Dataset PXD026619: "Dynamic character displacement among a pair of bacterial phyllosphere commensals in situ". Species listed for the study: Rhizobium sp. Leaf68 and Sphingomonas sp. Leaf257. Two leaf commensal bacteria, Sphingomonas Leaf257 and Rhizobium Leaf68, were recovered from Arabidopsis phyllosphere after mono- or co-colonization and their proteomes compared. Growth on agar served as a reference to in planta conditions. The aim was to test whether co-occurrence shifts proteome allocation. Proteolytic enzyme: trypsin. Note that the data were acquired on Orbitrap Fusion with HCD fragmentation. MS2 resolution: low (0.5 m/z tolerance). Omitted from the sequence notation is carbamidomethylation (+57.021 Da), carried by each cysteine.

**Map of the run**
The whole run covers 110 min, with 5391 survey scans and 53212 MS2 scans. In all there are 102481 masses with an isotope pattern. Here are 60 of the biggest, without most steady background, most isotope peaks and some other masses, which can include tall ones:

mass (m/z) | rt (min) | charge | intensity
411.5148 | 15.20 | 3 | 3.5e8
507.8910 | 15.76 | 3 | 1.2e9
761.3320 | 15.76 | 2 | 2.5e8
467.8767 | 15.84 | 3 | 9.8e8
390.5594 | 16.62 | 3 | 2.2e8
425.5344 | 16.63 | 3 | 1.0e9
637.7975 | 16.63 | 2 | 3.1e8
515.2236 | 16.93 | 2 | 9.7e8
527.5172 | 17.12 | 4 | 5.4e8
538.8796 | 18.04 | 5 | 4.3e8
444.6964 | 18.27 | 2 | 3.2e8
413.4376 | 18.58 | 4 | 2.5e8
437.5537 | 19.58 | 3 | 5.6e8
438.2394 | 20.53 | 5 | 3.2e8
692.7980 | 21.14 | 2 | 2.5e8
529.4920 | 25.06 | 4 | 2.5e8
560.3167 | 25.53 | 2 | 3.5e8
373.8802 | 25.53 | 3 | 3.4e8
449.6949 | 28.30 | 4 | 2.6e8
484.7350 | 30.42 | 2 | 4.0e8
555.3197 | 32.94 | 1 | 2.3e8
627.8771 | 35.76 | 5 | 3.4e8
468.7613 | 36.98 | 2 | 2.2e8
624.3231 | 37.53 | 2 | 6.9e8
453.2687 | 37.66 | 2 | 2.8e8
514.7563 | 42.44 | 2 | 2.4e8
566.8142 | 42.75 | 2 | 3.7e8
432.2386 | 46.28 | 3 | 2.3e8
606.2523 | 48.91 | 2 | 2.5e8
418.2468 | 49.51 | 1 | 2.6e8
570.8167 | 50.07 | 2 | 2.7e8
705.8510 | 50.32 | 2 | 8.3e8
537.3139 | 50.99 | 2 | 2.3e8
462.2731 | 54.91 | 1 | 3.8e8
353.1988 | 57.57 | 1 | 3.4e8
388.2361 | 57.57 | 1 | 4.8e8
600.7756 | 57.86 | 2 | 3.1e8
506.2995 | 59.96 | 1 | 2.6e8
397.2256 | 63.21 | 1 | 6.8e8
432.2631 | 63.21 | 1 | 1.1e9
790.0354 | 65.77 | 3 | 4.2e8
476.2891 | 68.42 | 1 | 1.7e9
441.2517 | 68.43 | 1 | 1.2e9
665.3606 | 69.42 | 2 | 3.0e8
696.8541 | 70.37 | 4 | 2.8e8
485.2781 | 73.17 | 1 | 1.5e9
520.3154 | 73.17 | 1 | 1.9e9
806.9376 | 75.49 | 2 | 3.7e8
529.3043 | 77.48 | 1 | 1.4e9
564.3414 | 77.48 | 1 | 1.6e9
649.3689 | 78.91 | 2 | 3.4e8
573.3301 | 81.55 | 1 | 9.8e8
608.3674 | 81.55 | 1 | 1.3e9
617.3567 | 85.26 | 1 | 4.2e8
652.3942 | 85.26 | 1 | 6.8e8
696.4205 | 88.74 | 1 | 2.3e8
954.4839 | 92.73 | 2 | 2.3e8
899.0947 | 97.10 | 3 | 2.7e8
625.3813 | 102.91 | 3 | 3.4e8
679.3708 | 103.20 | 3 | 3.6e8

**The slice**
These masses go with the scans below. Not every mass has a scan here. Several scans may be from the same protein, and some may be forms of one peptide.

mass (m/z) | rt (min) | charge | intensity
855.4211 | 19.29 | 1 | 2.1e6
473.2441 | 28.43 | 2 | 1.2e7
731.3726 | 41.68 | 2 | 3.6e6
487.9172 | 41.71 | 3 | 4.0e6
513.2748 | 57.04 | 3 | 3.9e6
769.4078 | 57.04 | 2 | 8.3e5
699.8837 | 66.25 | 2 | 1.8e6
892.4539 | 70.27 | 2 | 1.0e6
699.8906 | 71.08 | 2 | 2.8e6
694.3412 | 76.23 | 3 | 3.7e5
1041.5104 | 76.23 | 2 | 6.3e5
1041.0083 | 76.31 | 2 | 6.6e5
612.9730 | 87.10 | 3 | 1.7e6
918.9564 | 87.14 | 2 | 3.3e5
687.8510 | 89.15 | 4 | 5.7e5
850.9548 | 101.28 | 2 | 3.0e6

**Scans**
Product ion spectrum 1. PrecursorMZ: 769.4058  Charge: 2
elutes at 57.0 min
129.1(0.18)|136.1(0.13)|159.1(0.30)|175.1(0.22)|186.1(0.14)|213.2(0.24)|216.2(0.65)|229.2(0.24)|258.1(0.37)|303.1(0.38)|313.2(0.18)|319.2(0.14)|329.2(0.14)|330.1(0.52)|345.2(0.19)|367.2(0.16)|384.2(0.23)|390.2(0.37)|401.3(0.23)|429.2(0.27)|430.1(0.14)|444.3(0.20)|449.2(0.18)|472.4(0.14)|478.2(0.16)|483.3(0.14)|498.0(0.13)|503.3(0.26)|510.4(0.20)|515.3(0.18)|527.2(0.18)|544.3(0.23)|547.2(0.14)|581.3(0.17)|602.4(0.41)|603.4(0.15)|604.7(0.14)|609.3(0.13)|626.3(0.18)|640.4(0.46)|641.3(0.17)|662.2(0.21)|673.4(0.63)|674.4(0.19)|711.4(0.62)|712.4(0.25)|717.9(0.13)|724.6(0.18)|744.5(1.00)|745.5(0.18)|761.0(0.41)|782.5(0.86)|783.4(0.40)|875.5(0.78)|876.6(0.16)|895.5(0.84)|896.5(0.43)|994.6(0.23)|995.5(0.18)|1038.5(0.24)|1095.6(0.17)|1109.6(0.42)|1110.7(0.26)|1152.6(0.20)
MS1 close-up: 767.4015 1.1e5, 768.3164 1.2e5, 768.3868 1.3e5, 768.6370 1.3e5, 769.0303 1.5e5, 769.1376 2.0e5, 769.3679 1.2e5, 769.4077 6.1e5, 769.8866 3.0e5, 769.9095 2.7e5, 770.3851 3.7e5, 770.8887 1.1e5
Best hit: TNNVDVLAAHIASGR (confidence 0.99)
From: LysR family transcriptional regulator (HKX05_05185, A0A7Y7UTR2, Sphingomonas sanguinis)
Annotation: 175.1 -> y1; 319.2 -> y3; 390.2 -> y4; 503.3 -> y5; 640.4 -> y6; 711.4 -> y7; 782.5 -> y8; 895.5 -> y9; 994.6 -> y10; 498.0 -> y10 2+; 1109.6 -> y11; 216.2 -> b2; 330.1 -> b3; 429.2 -> b4; 544.3 -> b5; 313.2 -> b3-NH3; 527.2 -> b5-NH3; 626.3 -> b6-NH3; 401.3 -> a4; 641.3 -> y6 13C; 712.4 -> y7 13C; 783.4 -> y8 13C; 896.5 -> y9 13C; 995.5 -> y10 13C; 1110.7 -> y11 13C

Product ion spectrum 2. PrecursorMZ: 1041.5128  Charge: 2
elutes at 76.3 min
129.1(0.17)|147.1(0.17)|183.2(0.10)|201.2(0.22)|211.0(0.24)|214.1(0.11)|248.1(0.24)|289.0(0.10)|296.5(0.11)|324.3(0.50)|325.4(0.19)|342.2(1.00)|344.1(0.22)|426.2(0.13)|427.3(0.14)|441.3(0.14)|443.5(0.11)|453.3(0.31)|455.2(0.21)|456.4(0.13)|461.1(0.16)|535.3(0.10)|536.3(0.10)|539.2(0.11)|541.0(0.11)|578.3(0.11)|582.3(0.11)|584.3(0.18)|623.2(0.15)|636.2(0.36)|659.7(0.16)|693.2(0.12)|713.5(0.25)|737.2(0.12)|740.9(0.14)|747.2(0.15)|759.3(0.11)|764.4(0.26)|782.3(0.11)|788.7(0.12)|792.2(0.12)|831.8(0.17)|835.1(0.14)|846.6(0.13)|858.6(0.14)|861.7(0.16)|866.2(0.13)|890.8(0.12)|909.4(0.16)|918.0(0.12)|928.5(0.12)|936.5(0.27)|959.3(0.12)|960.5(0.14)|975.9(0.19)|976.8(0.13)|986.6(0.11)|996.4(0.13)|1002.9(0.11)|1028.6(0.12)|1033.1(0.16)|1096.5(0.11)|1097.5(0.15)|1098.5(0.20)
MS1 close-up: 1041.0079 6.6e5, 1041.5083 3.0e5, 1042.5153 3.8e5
Best hit: MPLLEQCICTAQTSSLTK via the M+1 peak (confidence 0.95)
From: LysR family transcriptional regulator (HKX05_05185, A0A7Y7UTR2, Sphingomonas sanguinis)
Annotation: 147.1 -> y1; 248.1 -> y2; 535.3 -> y5; 636.2 -> y6; 764.4 -> y7; 936.5 -> y9; 1096.5 -> y10; 342.2 -> b3; 455.2 -> b4; 584.3 -> b5; 129.1 -> y1-H2O; 211.0 -> b2-H2O; 427.3 -> a4

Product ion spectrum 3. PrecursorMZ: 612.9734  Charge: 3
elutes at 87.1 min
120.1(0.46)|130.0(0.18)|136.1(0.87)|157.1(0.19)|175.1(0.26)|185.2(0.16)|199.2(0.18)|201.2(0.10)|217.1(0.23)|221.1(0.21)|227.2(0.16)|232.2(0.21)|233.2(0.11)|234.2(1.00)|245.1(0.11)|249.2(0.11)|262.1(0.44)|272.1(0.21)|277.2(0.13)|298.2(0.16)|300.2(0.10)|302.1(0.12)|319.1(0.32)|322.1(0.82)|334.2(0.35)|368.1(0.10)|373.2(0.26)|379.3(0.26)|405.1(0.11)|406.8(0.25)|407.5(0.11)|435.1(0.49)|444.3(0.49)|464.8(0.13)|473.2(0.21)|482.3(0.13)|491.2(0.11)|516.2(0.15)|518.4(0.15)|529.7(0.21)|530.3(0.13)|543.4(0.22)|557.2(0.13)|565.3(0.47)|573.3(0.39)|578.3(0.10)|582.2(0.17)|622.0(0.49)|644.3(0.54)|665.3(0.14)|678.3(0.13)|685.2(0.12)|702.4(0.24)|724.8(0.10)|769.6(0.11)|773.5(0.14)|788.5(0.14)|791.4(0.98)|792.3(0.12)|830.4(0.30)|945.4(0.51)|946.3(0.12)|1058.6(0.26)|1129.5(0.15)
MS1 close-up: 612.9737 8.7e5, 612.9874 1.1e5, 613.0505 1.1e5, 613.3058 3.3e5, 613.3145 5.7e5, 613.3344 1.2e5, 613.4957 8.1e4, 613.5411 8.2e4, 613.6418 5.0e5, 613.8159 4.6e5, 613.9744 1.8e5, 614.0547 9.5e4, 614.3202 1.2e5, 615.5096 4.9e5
Best hit: NFGYLIALDQEGHFGR (confidence 0.99)
From: LysR family transcriptional regulator (HKX05_05185, A0A7Y7UTR2, Sphingomonas sanguinis)
Annotation: 175.1 -> y1; 232.2 -> y2; 379.3 -> y3; 516.2 -> y4; 573.3 -> y5; 702.4 -> y6; 830.4 -> y7; 945.4 -> y8; 473.2 -> y8 2+; 1058.6 -> y9; 529.7 -> y9 2+; 1129.5 -> y10; 565.3 -> y10 2+; 622.0 -> y11 2+; 678.3 -> y12 2+; 788.5 -> y14 2+; 262.1 -> b2; 319.1 -> b3; 482.3 -> b4; 157.1 -> y1-H2O; 302.1 -> b3-NH3; 578.3 -> b5-NH3; 234.2 -> a2; 120.1 -> immonium F; 136.1 -> immonium Y; 946.3 -> y8 13C

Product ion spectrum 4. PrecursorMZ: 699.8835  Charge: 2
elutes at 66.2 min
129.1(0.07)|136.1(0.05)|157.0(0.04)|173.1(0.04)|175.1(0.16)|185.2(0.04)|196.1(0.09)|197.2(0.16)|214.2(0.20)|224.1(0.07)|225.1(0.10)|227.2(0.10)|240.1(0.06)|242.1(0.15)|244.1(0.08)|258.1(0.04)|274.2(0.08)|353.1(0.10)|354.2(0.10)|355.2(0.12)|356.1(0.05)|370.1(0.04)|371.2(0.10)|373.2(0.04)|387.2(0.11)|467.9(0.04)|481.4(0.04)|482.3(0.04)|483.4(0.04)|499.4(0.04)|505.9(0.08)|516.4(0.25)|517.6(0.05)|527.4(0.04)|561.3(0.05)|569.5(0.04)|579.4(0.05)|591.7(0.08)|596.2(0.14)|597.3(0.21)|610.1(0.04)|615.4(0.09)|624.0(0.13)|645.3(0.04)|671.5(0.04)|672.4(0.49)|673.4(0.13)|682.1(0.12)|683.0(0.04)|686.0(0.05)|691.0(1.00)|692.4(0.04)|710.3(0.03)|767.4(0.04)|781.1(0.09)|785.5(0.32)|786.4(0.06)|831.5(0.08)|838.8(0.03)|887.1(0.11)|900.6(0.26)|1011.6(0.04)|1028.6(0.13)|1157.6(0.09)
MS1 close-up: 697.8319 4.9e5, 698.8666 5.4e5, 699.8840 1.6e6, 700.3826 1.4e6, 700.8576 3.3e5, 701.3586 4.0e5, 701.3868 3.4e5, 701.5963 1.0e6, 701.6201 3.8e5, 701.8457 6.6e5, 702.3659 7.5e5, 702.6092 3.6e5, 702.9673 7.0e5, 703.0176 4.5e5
Best hit: QLEQDLGVEIVR (confidence 0.99)
From: LysR family transcriptional regulator (HKX05_05185, A0A7Y7UTR2, Sphingomonas sanguinis)
Annotation: 175.1 -> y1; 274.2 -> y2; 387.2 -> y3; 516.4 -> y4; 615.4 -> y5; 672.4 -> y6; 785.5 -> y7; 900.6 -> y8; 1028.6 -> y9; 1157.6 -> y10; 579.4 -> y10 2+; 242.1 -> b2; 371.2 -> b3; 157.0 -> y1-H2O; 1011.6 -> y9-NH3; 224.1 -> b2-H2O; 225.1 -> b2-NH3; 353.1 -> b3-H2O; 354.2 -> b3-NH3; 481.4 -> b4-H2O; 482.3 -> b4-NH3; 596.2 -> b5-H2O; 597.3 -> b5-NH3; 710.3 -> b6-NH3; 214.2 -> a2; 691.0 -> precursor-H2O 2+; 517.6 -> y4 13C; 673.4 -> y6 13C; 786.4 -> y7 13C

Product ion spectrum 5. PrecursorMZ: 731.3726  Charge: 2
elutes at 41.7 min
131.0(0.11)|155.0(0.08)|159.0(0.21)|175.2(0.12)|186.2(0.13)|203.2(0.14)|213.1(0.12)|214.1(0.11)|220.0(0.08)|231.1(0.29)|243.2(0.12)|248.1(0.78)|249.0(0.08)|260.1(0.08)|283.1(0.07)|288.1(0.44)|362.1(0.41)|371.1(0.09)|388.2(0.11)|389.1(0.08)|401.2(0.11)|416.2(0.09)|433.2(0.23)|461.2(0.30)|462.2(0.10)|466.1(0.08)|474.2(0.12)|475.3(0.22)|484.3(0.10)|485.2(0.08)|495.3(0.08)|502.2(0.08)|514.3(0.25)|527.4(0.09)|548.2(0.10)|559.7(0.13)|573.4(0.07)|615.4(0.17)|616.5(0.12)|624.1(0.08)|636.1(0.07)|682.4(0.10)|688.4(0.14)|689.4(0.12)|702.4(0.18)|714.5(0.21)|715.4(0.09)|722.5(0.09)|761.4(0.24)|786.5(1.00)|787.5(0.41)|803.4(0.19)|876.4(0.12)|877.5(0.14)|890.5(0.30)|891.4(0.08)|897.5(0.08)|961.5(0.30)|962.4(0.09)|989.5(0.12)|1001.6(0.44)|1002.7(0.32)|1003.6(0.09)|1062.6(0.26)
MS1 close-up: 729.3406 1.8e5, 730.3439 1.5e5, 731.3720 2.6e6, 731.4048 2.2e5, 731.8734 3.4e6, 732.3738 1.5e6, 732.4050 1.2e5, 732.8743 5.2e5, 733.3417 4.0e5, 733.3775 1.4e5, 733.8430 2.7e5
Best hit: SCNVSQPTLSAGIK (confidence 0.99)
From: LysR family transcriptional regulator (HKX05_05185, A0A7Y7UTR2, Sphingomonas sanguinis)
Annotation: 260.1 -> y2; 388.2 -> y4; 475.3 -> y5; 786.5 -> y8; 1001.6 -> y10; 248.1 -> b2; 362.1 -> b3; 461.2 -> b4; 548.2 -> b5; 243.2 -> y2-NH3; 897.5 -> y9-NH3; 220.0 -> a2; 433.2 -> a4; 722.5 -> precursor-H2O 2+; 462.2 -> b4 13C; 787.5 -> y8 13C; 1002.7 -> y10 13C

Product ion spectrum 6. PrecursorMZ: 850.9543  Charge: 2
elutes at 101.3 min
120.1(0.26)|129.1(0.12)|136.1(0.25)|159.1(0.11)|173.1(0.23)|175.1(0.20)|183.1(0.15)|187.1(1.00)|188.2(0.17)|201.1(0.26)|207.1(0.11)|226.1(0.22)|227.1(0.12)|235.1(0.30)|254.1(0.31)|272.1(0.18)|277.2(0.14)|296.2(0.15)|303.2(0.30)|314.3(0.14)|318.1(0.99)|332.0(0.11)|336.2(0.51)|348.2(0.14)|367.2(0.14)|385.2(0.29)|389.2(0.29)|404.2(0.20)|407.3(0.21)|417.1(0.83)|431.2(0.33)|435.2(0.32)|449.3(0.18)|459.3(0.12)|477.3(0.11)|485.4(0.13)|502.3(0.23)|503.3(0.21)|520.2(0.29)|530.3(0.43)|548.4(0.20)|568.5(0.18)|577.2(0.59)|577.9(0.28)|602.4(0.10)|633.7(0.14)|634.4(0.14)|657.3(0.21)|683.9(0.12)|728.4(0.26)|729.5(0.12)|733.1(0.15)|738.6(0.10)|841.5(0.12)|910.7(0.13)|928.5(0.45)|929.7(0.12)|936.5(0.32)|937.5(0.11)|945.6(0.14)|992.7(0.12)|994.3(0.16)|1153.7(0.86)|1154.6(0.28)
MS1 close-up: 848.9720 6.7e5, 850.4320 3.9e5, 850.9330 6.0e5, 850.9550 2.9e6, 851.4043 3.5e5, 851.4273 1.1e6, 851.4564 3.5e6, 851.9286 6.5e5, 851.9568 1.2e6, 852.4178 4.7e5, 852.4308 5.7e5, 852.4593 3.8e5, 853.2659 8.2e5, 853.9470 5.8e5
Best hit: YATVLPQSLATYFAR (confidence 0.99)
From: LysR family transcriptional regulator (HKX05_05185, A0A7Y7UTR2, Sphingomonas sanguinis)
Annotation: 175.1 -> y1; 657.3 -> y5; 728.4 -> y6; 841.5 -> y7; 928.5 -> y8; 1153.7 -> y10; 577.2 -> y10 2+; 235.1 -> b2; 336.2 -> b3; 435.2 -> b4; 548.4 -> b5; 318.1 -> b3-H2O; 530.3 -> b5-H2O; 207.1 -> a2; 407.3 -> a4; 945.6 -> a9; 120.1 -> immonium F; 729.5 -> y6 13C; 929.7 -> y8 13C; 1154.6 -> y10 13C

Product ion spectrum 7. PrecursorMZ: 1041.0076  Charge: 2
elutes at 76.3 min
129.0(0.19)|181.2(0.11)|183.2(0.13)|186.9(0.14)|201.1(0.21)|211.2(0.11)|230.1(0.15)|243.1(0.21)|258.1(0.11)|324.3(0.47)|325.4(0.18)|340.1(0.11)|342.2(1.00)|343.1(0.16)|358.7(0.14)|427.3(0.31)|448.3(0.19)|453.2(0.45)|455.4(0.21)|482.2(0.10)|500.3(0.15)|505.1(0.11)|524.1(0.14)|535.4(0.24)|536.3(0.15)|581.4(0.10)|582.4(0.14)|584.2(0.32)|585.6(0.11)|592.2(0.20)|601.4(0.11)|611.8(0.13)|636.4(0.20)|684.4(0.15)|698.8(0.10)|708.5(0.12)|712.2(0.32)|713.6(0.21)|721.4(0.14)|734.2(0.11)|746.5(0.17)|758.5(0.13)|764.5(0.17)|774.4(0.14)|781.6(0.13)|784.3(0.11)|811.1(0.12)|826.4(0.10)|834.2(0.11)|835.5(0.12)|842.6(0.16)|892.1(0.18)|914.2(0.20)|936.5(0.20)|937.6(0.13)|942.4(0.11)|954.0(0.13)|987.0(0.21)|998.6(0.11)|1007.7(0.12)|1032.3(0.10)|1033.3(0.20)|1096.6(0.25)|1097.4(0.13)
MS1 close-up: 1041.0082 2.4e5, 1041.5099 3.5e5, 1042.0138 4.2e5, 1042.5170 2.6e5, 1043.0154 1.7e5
Best hit: MPLLEQCICTAQTSSLTK (confidence 0.99)
From: LysR family transcriptional regulator (HKX05_05185, A0A7Y7UTR2, Sphingomonas sanguinis)
Annotation: 448.3 -> y4; 535.4 -> y5; 636.4 -> y6; 764.5 -> y7; 835.5 -> y8; 936.5 -> y9; 1096.6 -> y10; 342.2 -> b3; 455.4 -> b4; 584.2 -> b5; 712.2 -> b6; 230.1 -> y2-H2O; 746.5 -> y7-H2O; 211.2 -> b2-H2O; 324.3 -> b3-H2O; 201.1 -> a2; 427.3 -> a4; 684.4 -> a6; 1032.3 -> precursor-H2O 2+; 937.6 -> y9 13C; 1097.4 -> y10 13C

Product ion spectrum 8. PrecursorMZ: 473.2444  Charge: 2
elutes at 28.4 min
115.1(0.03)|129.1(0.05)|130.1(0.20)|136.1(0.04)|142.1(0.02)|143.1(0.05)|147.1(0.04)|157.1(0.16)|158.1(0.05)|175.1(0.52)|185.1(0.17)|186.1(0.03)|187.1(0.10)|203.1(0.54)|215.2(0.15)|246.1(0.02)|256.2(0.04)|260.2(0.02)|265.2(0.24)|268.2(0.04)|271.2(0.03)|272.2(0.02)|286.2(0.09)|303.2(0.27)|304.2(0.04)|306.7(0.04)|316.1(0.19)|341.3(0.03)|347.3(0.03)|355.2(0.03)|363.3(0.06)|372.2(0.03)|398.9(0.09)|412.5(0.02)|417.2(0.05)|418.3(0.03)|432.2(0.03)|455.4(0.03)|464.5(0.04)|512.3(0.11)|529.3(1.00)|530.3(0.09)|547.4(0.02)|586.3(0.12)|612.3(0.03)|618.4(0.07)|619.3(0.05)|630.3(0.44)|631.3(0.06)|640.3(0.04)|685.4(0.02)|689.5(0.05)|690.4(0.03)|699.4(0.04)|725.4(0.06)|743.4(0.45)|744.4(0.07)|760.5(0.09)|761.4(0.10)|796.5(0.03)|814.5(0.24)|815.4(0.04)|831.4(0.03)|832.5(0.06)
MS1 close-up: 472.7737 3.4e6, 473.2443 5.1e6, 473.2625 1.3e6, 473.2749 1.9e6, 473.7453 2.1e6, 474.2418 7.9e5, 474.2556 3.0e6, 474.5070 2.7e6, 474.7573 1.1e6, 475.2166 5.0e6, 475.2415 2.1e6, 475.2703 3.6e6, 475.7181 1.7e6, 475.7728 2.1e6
Best hit: MALTPQ(+0.98)QR (confidence 0.70) / MALTPQQ(+0.98)R (confidence 0.30)
The doubt is over which residue is modified.
From: M13 family metallopeptidase (N4G62_01315, A0ABU5LL62, Sphingomonas sanguinis)
Annotation (best match): 303.2 -> y2; 432.2 -> y3; 529.3 -> y4; 265.2 -> y4 2+; 630.3 -> y5; 743.4 -> y6; 372.2 -> y6 2+; 814.5 -> y7; 203.1 -> b2; 417.2 -> b4; 157.1 -> y1-H2O; 286.2 -> y2-NH3; 512.3 -> y4-NH3; 612.3 -> y5-H2O; 725.4 -> y6-H2O; 796.5 -> y7-H2O; 398.9 -> y7-H2O 2+; 185.1 -> b2-H2O; 175.1 -> a2 or y1; 316.1 -> b3 or y5 2+; 530.3 -> y4 13C; 631.3 -> y5 13C; 744.4 -> y6 13C; 815.4 -> y7 13C

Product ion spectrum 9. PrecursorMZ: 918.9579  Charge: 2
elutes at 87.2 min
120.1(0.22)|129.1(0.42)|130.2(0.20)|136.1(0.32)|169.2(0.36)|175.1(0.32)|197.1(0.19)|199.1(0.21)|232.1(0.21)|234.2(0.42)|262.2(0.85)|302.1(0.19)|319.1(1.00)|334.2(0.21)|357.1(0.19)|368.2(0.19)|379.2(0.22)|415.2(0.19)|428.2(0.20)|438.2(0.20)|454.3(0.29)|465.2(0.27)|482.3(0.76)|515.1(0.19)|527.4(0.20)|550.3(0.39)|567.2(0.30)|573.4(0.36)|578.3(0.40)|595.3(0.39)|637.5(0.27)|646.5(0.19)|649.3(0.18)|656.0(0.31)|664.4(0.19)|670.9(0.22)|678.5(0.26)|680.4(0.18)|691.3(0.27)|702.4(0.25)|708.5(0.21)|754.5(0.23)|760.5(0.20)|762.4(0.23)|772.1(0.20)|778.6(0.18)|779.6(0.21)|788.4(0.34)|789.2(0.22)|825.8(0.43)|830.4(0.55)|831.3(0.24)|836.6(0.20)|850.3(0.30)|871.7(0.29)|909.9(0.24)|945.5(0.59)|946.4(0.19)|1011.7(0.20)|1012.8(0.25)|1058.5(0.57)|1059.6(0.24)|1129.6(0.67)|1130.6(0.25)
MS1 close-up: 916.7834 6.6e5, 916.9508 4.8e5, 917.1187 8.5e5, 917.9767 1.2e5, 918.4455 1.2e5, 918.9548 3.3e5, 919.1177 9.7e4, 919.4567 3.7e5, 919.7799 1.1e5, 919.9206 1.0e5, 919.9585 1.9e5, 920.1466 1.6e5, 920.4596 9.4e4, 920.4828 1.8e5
The same neutral mass as scan 3, in a different charge state and at about the same time. The peaks in common include that scan's y5, y6, y7, y8, y9, y10, y12 2+ and y14 2+.
Best hit: NFGYLIALDQEGHFGR (confidence 0.99)
From: LysR family transcriptional regulator (HKX05_05185, A0A7Y7UTR2, Sphingomonas sanguinis)
Annotation: 175.1 -> y1; 232.1 -> y2; 379.2 -> y3; 573.4 -> y5; 702.4 -> y6; 830.4 -> y7; 945.5 -> y8; 1058.5 -> y9; 1129.6 -> y10; 678.5 -> y12 2+; 788.4 -> y14 2+; 262.2 -> b2; 319.1 -> b3; 482.3 -> b4; 595.3 -> b5; 708.5 -> b6; 302.1 -> b3-NH3; 465.2 -> b4-NH3; 578.3 -> b5-NH3; 691.3 -> b6-NH3; 762.4 -> b7-NH3; 234.2 -> a2; 454.3 -> a4; 680.4 -> a6; 779.6 -> b7 or y14-H2O 2+; 909.9 -> precursor-H2O 2+; 120.1 -> immonium F; 136.1 -> immonium Y; 831.3 -> y7 13C; 946.4 -> y8 13C; 1059.6 -> y9 13C; 1130.6 -> y10 13C

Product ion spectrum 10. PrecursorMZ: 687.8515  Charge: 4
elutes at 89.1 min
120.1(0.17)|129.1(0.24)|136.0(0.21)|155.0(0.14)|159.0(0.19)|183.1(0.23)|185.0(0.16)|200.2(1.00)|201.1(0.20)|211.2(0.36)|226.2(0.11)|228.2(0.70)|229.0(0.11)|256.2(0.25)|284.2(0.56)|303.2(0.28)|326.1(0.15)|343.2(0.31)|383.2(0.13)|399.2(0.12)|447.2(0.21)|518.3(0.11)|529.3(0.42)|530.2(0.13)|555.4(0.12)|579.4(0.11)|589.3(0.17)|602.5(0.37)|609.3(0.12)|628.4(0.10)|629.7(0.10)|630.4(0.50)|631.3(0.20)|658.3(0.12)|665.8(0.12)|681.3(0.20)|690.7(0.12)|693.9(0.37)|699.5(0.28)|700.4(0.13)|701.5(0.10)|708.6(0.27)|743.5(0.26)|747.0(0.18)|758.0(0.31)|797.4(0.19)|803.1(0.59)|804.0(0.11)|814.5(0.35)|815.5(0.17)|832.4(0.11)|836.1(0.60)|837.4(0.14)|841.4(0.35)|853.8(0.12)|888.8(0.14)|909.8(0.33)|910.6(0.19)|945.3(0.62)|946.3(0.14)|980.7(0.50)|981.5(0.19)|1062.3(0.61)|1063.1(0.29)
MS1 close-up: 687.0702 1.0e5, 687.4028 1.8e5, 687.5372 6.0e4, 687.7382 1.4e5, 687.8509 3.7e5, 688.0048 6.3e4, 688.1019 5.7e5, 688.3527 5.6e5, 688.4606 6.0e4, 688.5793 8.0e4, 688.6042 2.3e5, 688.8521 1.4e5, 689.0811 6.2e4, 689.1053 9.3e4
Best hit: NLDPWYAAFGVKPTDKMALTPQ(+0.98)QR (confidence 0.80) / NLDPWYAAFGVKPTDKMALTPQQ(+0.98)R (confidence 0.20)
The doubt is over which residue is modified.
From: M13 family metallopeptidase (N4G62_01315, A0ABU5LL62, Sphingomonas sanguinis)
Annotation (best match): 303.2 -> y2; 529.3 -> y4; 630.4 -> y5; 743.5 -> y6; 814.5 -> y7; 693.9 -> y12 2+; 758.0 -> y13 2+; 836.1 -> y15 2+; 909.8 -> y16 2+; 945.3 -> y17 2+; 980.7 -> y18 2+; 1062.3 -> y19 2+; 803.1 -> y21 3+; 841.4 -> y22 3+; 228.2 -> b2; 343.2 -> b3; 211.2 -> b2-NH3; 326.1 -> b3-NH3; 609.3 -> b5-NH3; 200.2 -> a2; 832.4 -> a7; 120.1 -> immonium F; 136.0 -> immonium Y; 159.0 -> immonium W; 530.2 -> y4 13C; 631.3 -> y5 13C; 815.5 -> y7 13C

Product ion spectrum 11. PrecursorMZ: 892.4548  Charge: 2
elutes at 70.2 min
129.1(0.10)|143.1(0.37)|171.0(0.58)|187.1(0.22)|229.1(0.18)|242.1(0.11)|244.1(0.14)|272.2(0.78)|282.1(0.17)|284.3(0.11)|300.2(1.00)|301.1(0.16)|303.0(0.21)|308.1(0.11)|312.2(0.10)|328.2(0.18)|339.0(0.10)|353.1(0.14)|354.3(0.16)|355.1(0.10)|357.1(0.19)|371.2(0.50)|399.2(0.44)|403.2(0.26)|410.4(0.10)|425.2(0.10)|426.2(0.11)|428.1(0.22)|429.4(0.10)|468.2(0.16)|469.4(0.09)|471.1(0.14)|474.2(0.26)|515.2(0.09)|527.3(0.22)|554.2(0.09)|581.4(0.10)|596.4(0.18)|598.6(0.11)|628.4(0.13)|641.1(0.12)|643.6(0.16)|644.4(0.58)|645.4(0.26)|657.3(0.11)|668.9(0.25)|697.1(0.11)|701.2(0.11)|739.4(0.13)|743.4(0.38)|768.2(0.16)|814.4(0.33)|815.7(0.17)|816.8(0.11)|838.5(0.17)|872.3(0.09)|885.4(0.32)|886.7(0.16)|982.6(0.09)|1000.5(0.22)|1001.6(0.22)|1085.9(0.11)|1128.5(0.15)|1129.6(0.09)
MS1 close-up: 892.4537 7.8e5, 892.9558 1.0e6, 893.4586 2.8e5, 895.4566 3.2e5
Best hit: AVEVAGEGADAAVGLAMPR (confidence 0.99)
From: LysR family transcriptional regulator (HKX05_05185, A0A7Y7UTR2, Sphingomonas sanguinis)
Annotation: 403.2 -> y3; 474.2 -> y4; 644.4 -> y6; 743.4 -> y7; 814.4 -> y8; 885.4 -> y9; 1000.5 -> y10; 1128.5 -> y12; 171.0 -> b2; 300.2 -> b3; 399.2 -> b4; 527.3 -> b6; 282.1 -> b3-H2O; 143.1 -> a2; 371.2 -> a4; 628.4 -> a7; 272.2 -> y2 or a3; 645.4 -> y6 13C; 1129.6 -> y12 13C

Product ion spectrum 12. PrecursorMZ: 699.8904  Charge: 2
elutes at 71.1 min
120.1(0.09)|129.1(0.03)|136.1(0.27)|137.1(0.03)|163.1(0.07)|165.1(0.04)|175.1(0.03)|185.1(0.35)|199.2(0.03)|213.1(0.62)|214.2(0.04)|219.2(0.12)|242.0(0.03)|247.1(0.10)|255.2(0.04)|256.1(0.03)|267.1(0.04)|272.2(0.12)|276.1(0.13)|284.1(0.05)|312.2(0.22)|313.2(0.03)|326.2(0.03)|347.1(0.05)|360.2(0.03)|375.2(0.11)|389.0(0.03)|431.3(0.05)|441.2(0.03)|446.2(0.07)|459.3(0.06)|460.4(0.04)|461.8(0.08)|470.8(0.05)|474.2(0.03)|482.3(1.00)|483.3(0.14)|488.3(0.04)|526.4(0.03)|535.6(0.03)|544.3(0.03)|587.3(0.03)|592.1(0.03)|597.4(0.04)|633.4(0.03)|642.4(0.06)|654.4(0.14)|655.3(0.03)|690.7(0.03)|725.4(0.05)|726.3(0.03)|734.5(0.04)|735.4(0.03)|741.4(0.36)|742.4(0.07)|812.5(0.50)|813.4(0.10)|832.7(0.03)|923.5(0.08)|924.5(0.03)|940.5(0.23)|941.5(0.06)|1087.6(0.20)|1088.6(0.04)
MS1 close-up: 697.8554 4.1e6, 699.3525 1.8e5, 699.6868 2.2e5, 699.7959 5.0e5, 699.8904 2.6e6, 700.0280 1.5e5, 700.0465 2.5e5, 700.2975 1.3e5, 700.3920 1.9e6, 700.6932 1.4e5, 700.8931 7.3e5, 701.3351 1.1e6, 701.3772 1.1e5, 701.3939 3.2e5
Best hit: IVVFQASGDPLPR (confidence 0.99)
From: LysR family transcriptional regulator (HKX05_05185, A0A7Y7UTR2, Sphingomonas sanguinis)
Annotation: 175.1 -> y1; 272.2 -> y2; 482.3 -> y4; 597.4 -> y5; 654.4 -> y6; 741.4 -> y7; 812.5 -> y8; 940.5 -> y9; 470.8 -> y9 2+; 1087.6 -> y10; 544.3 -> y10 2+; 213.1 -> b2; 312.2 -> b3; 459.3 -> b4; 587.3 -> b5; 255.2 -> y2-NH3; 923.5 -> y9-NH3; 441.2 -> b4-H2O; 185.1 -> a2; 431.3 -> a4; 120.1 -> immonium F; 483.3 -> y4 13C; 655.3 -> y6 13C; 742.4 -> y7 13C; 813.4 -> y8 13C; 924.5 -> y9-NH3 13C; 941.5 -> y9 13C; 1088.6 -> y10 13C

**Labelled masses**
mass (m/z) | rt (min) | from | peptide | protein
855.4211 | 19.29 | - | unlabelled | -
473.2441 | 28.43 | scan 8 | MALTPQ(+0.98)QR (site uncertain) | M13 family metallopeptidase (A0ABU5LL62)
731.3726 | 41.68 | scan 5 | SCNVSQPTLSAGIK | LysR family transcriptional regulator (A0A7Y7UTR2)
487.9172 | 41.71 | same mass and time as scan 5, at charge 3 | SCNVSQPTLSAGIK | LysR family transcriptional regulator (A0A7Y7UTR2)
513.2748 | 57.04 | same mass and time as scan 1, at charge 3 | TNNVDVLAAHIASGR | LysR family transcriptional regulator (A0A7Y7UTR2)
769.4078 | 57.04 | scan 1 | TNNVDVLAAHIASGR | LysR family transcriptional regulator (A0A7Y7UTR2)
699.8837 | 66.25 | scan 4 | QLEQDLGVEIVR | LysR family transcriptional regulator (A0A7Y7UTR2)
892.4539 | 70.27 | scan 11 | AVEVAGEGADAAVGLAMPR | LysR family transcriptional regulator (A0A7Y7UTR2)
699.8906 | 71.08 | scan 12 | IVVFQASGDPLPR | LysR family transcriptional regulator (A0A7Y7UTR2)
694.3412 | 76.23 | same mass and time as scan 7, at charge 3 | MPLLEQCICTAQTSSLTK | LysR family transcriptional regulator (A0A7Y7UTR2)
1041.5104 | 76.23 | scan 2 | MPLLEQCICTAQTSSLTK via the M+1 peak | LysR family transcriptional regulator (A0A7Y7UTR2)
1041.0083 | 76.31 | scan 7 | MPLLEQCICTAQTSSLTK | LysR family transcriptional regulator (A0A7Y7UTR2)
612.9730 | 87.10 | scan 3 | NFGYLIALDQEGHFGR | LysR family transcriptional regulator (A0A7Y7UTR2)
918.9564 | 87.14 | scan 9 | NFGYLIALDQEGHFGR | LysR family transcriptional regulator (A0A7Y7UTR2)
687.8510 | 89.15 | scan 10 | NLDPWYAAFGVKPTDKMALTPQ(+0.98)QR (site uncertain) | M13 family metallopeptidase (A0ABU5LL62)
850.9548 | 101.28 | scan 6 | YATVLPQSLATYFAR | LysR family transcriptional regulator (A0A7Y7UTR2)

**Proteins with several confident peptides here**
- Scans 1, 2, 3, 4, 5, 6, 7, 9, 11 and 12: 8 peptides of LysR family transcriptional regulator (HKX05_05185, A0A7Y7UTR2, Sphingomonas sanguinis). These scans cover residues 5-20, 24-49, 116-133, 165-177, 214-243 and 249-267 of its 306 residues.
- Scans 8 and 10: 2 peptides of M13 family metallopeptidase (N4G62_01315, A0ABU5LL62, Sphingomonas sanguinis). These scans cover residues 658-681 of its 685 residues.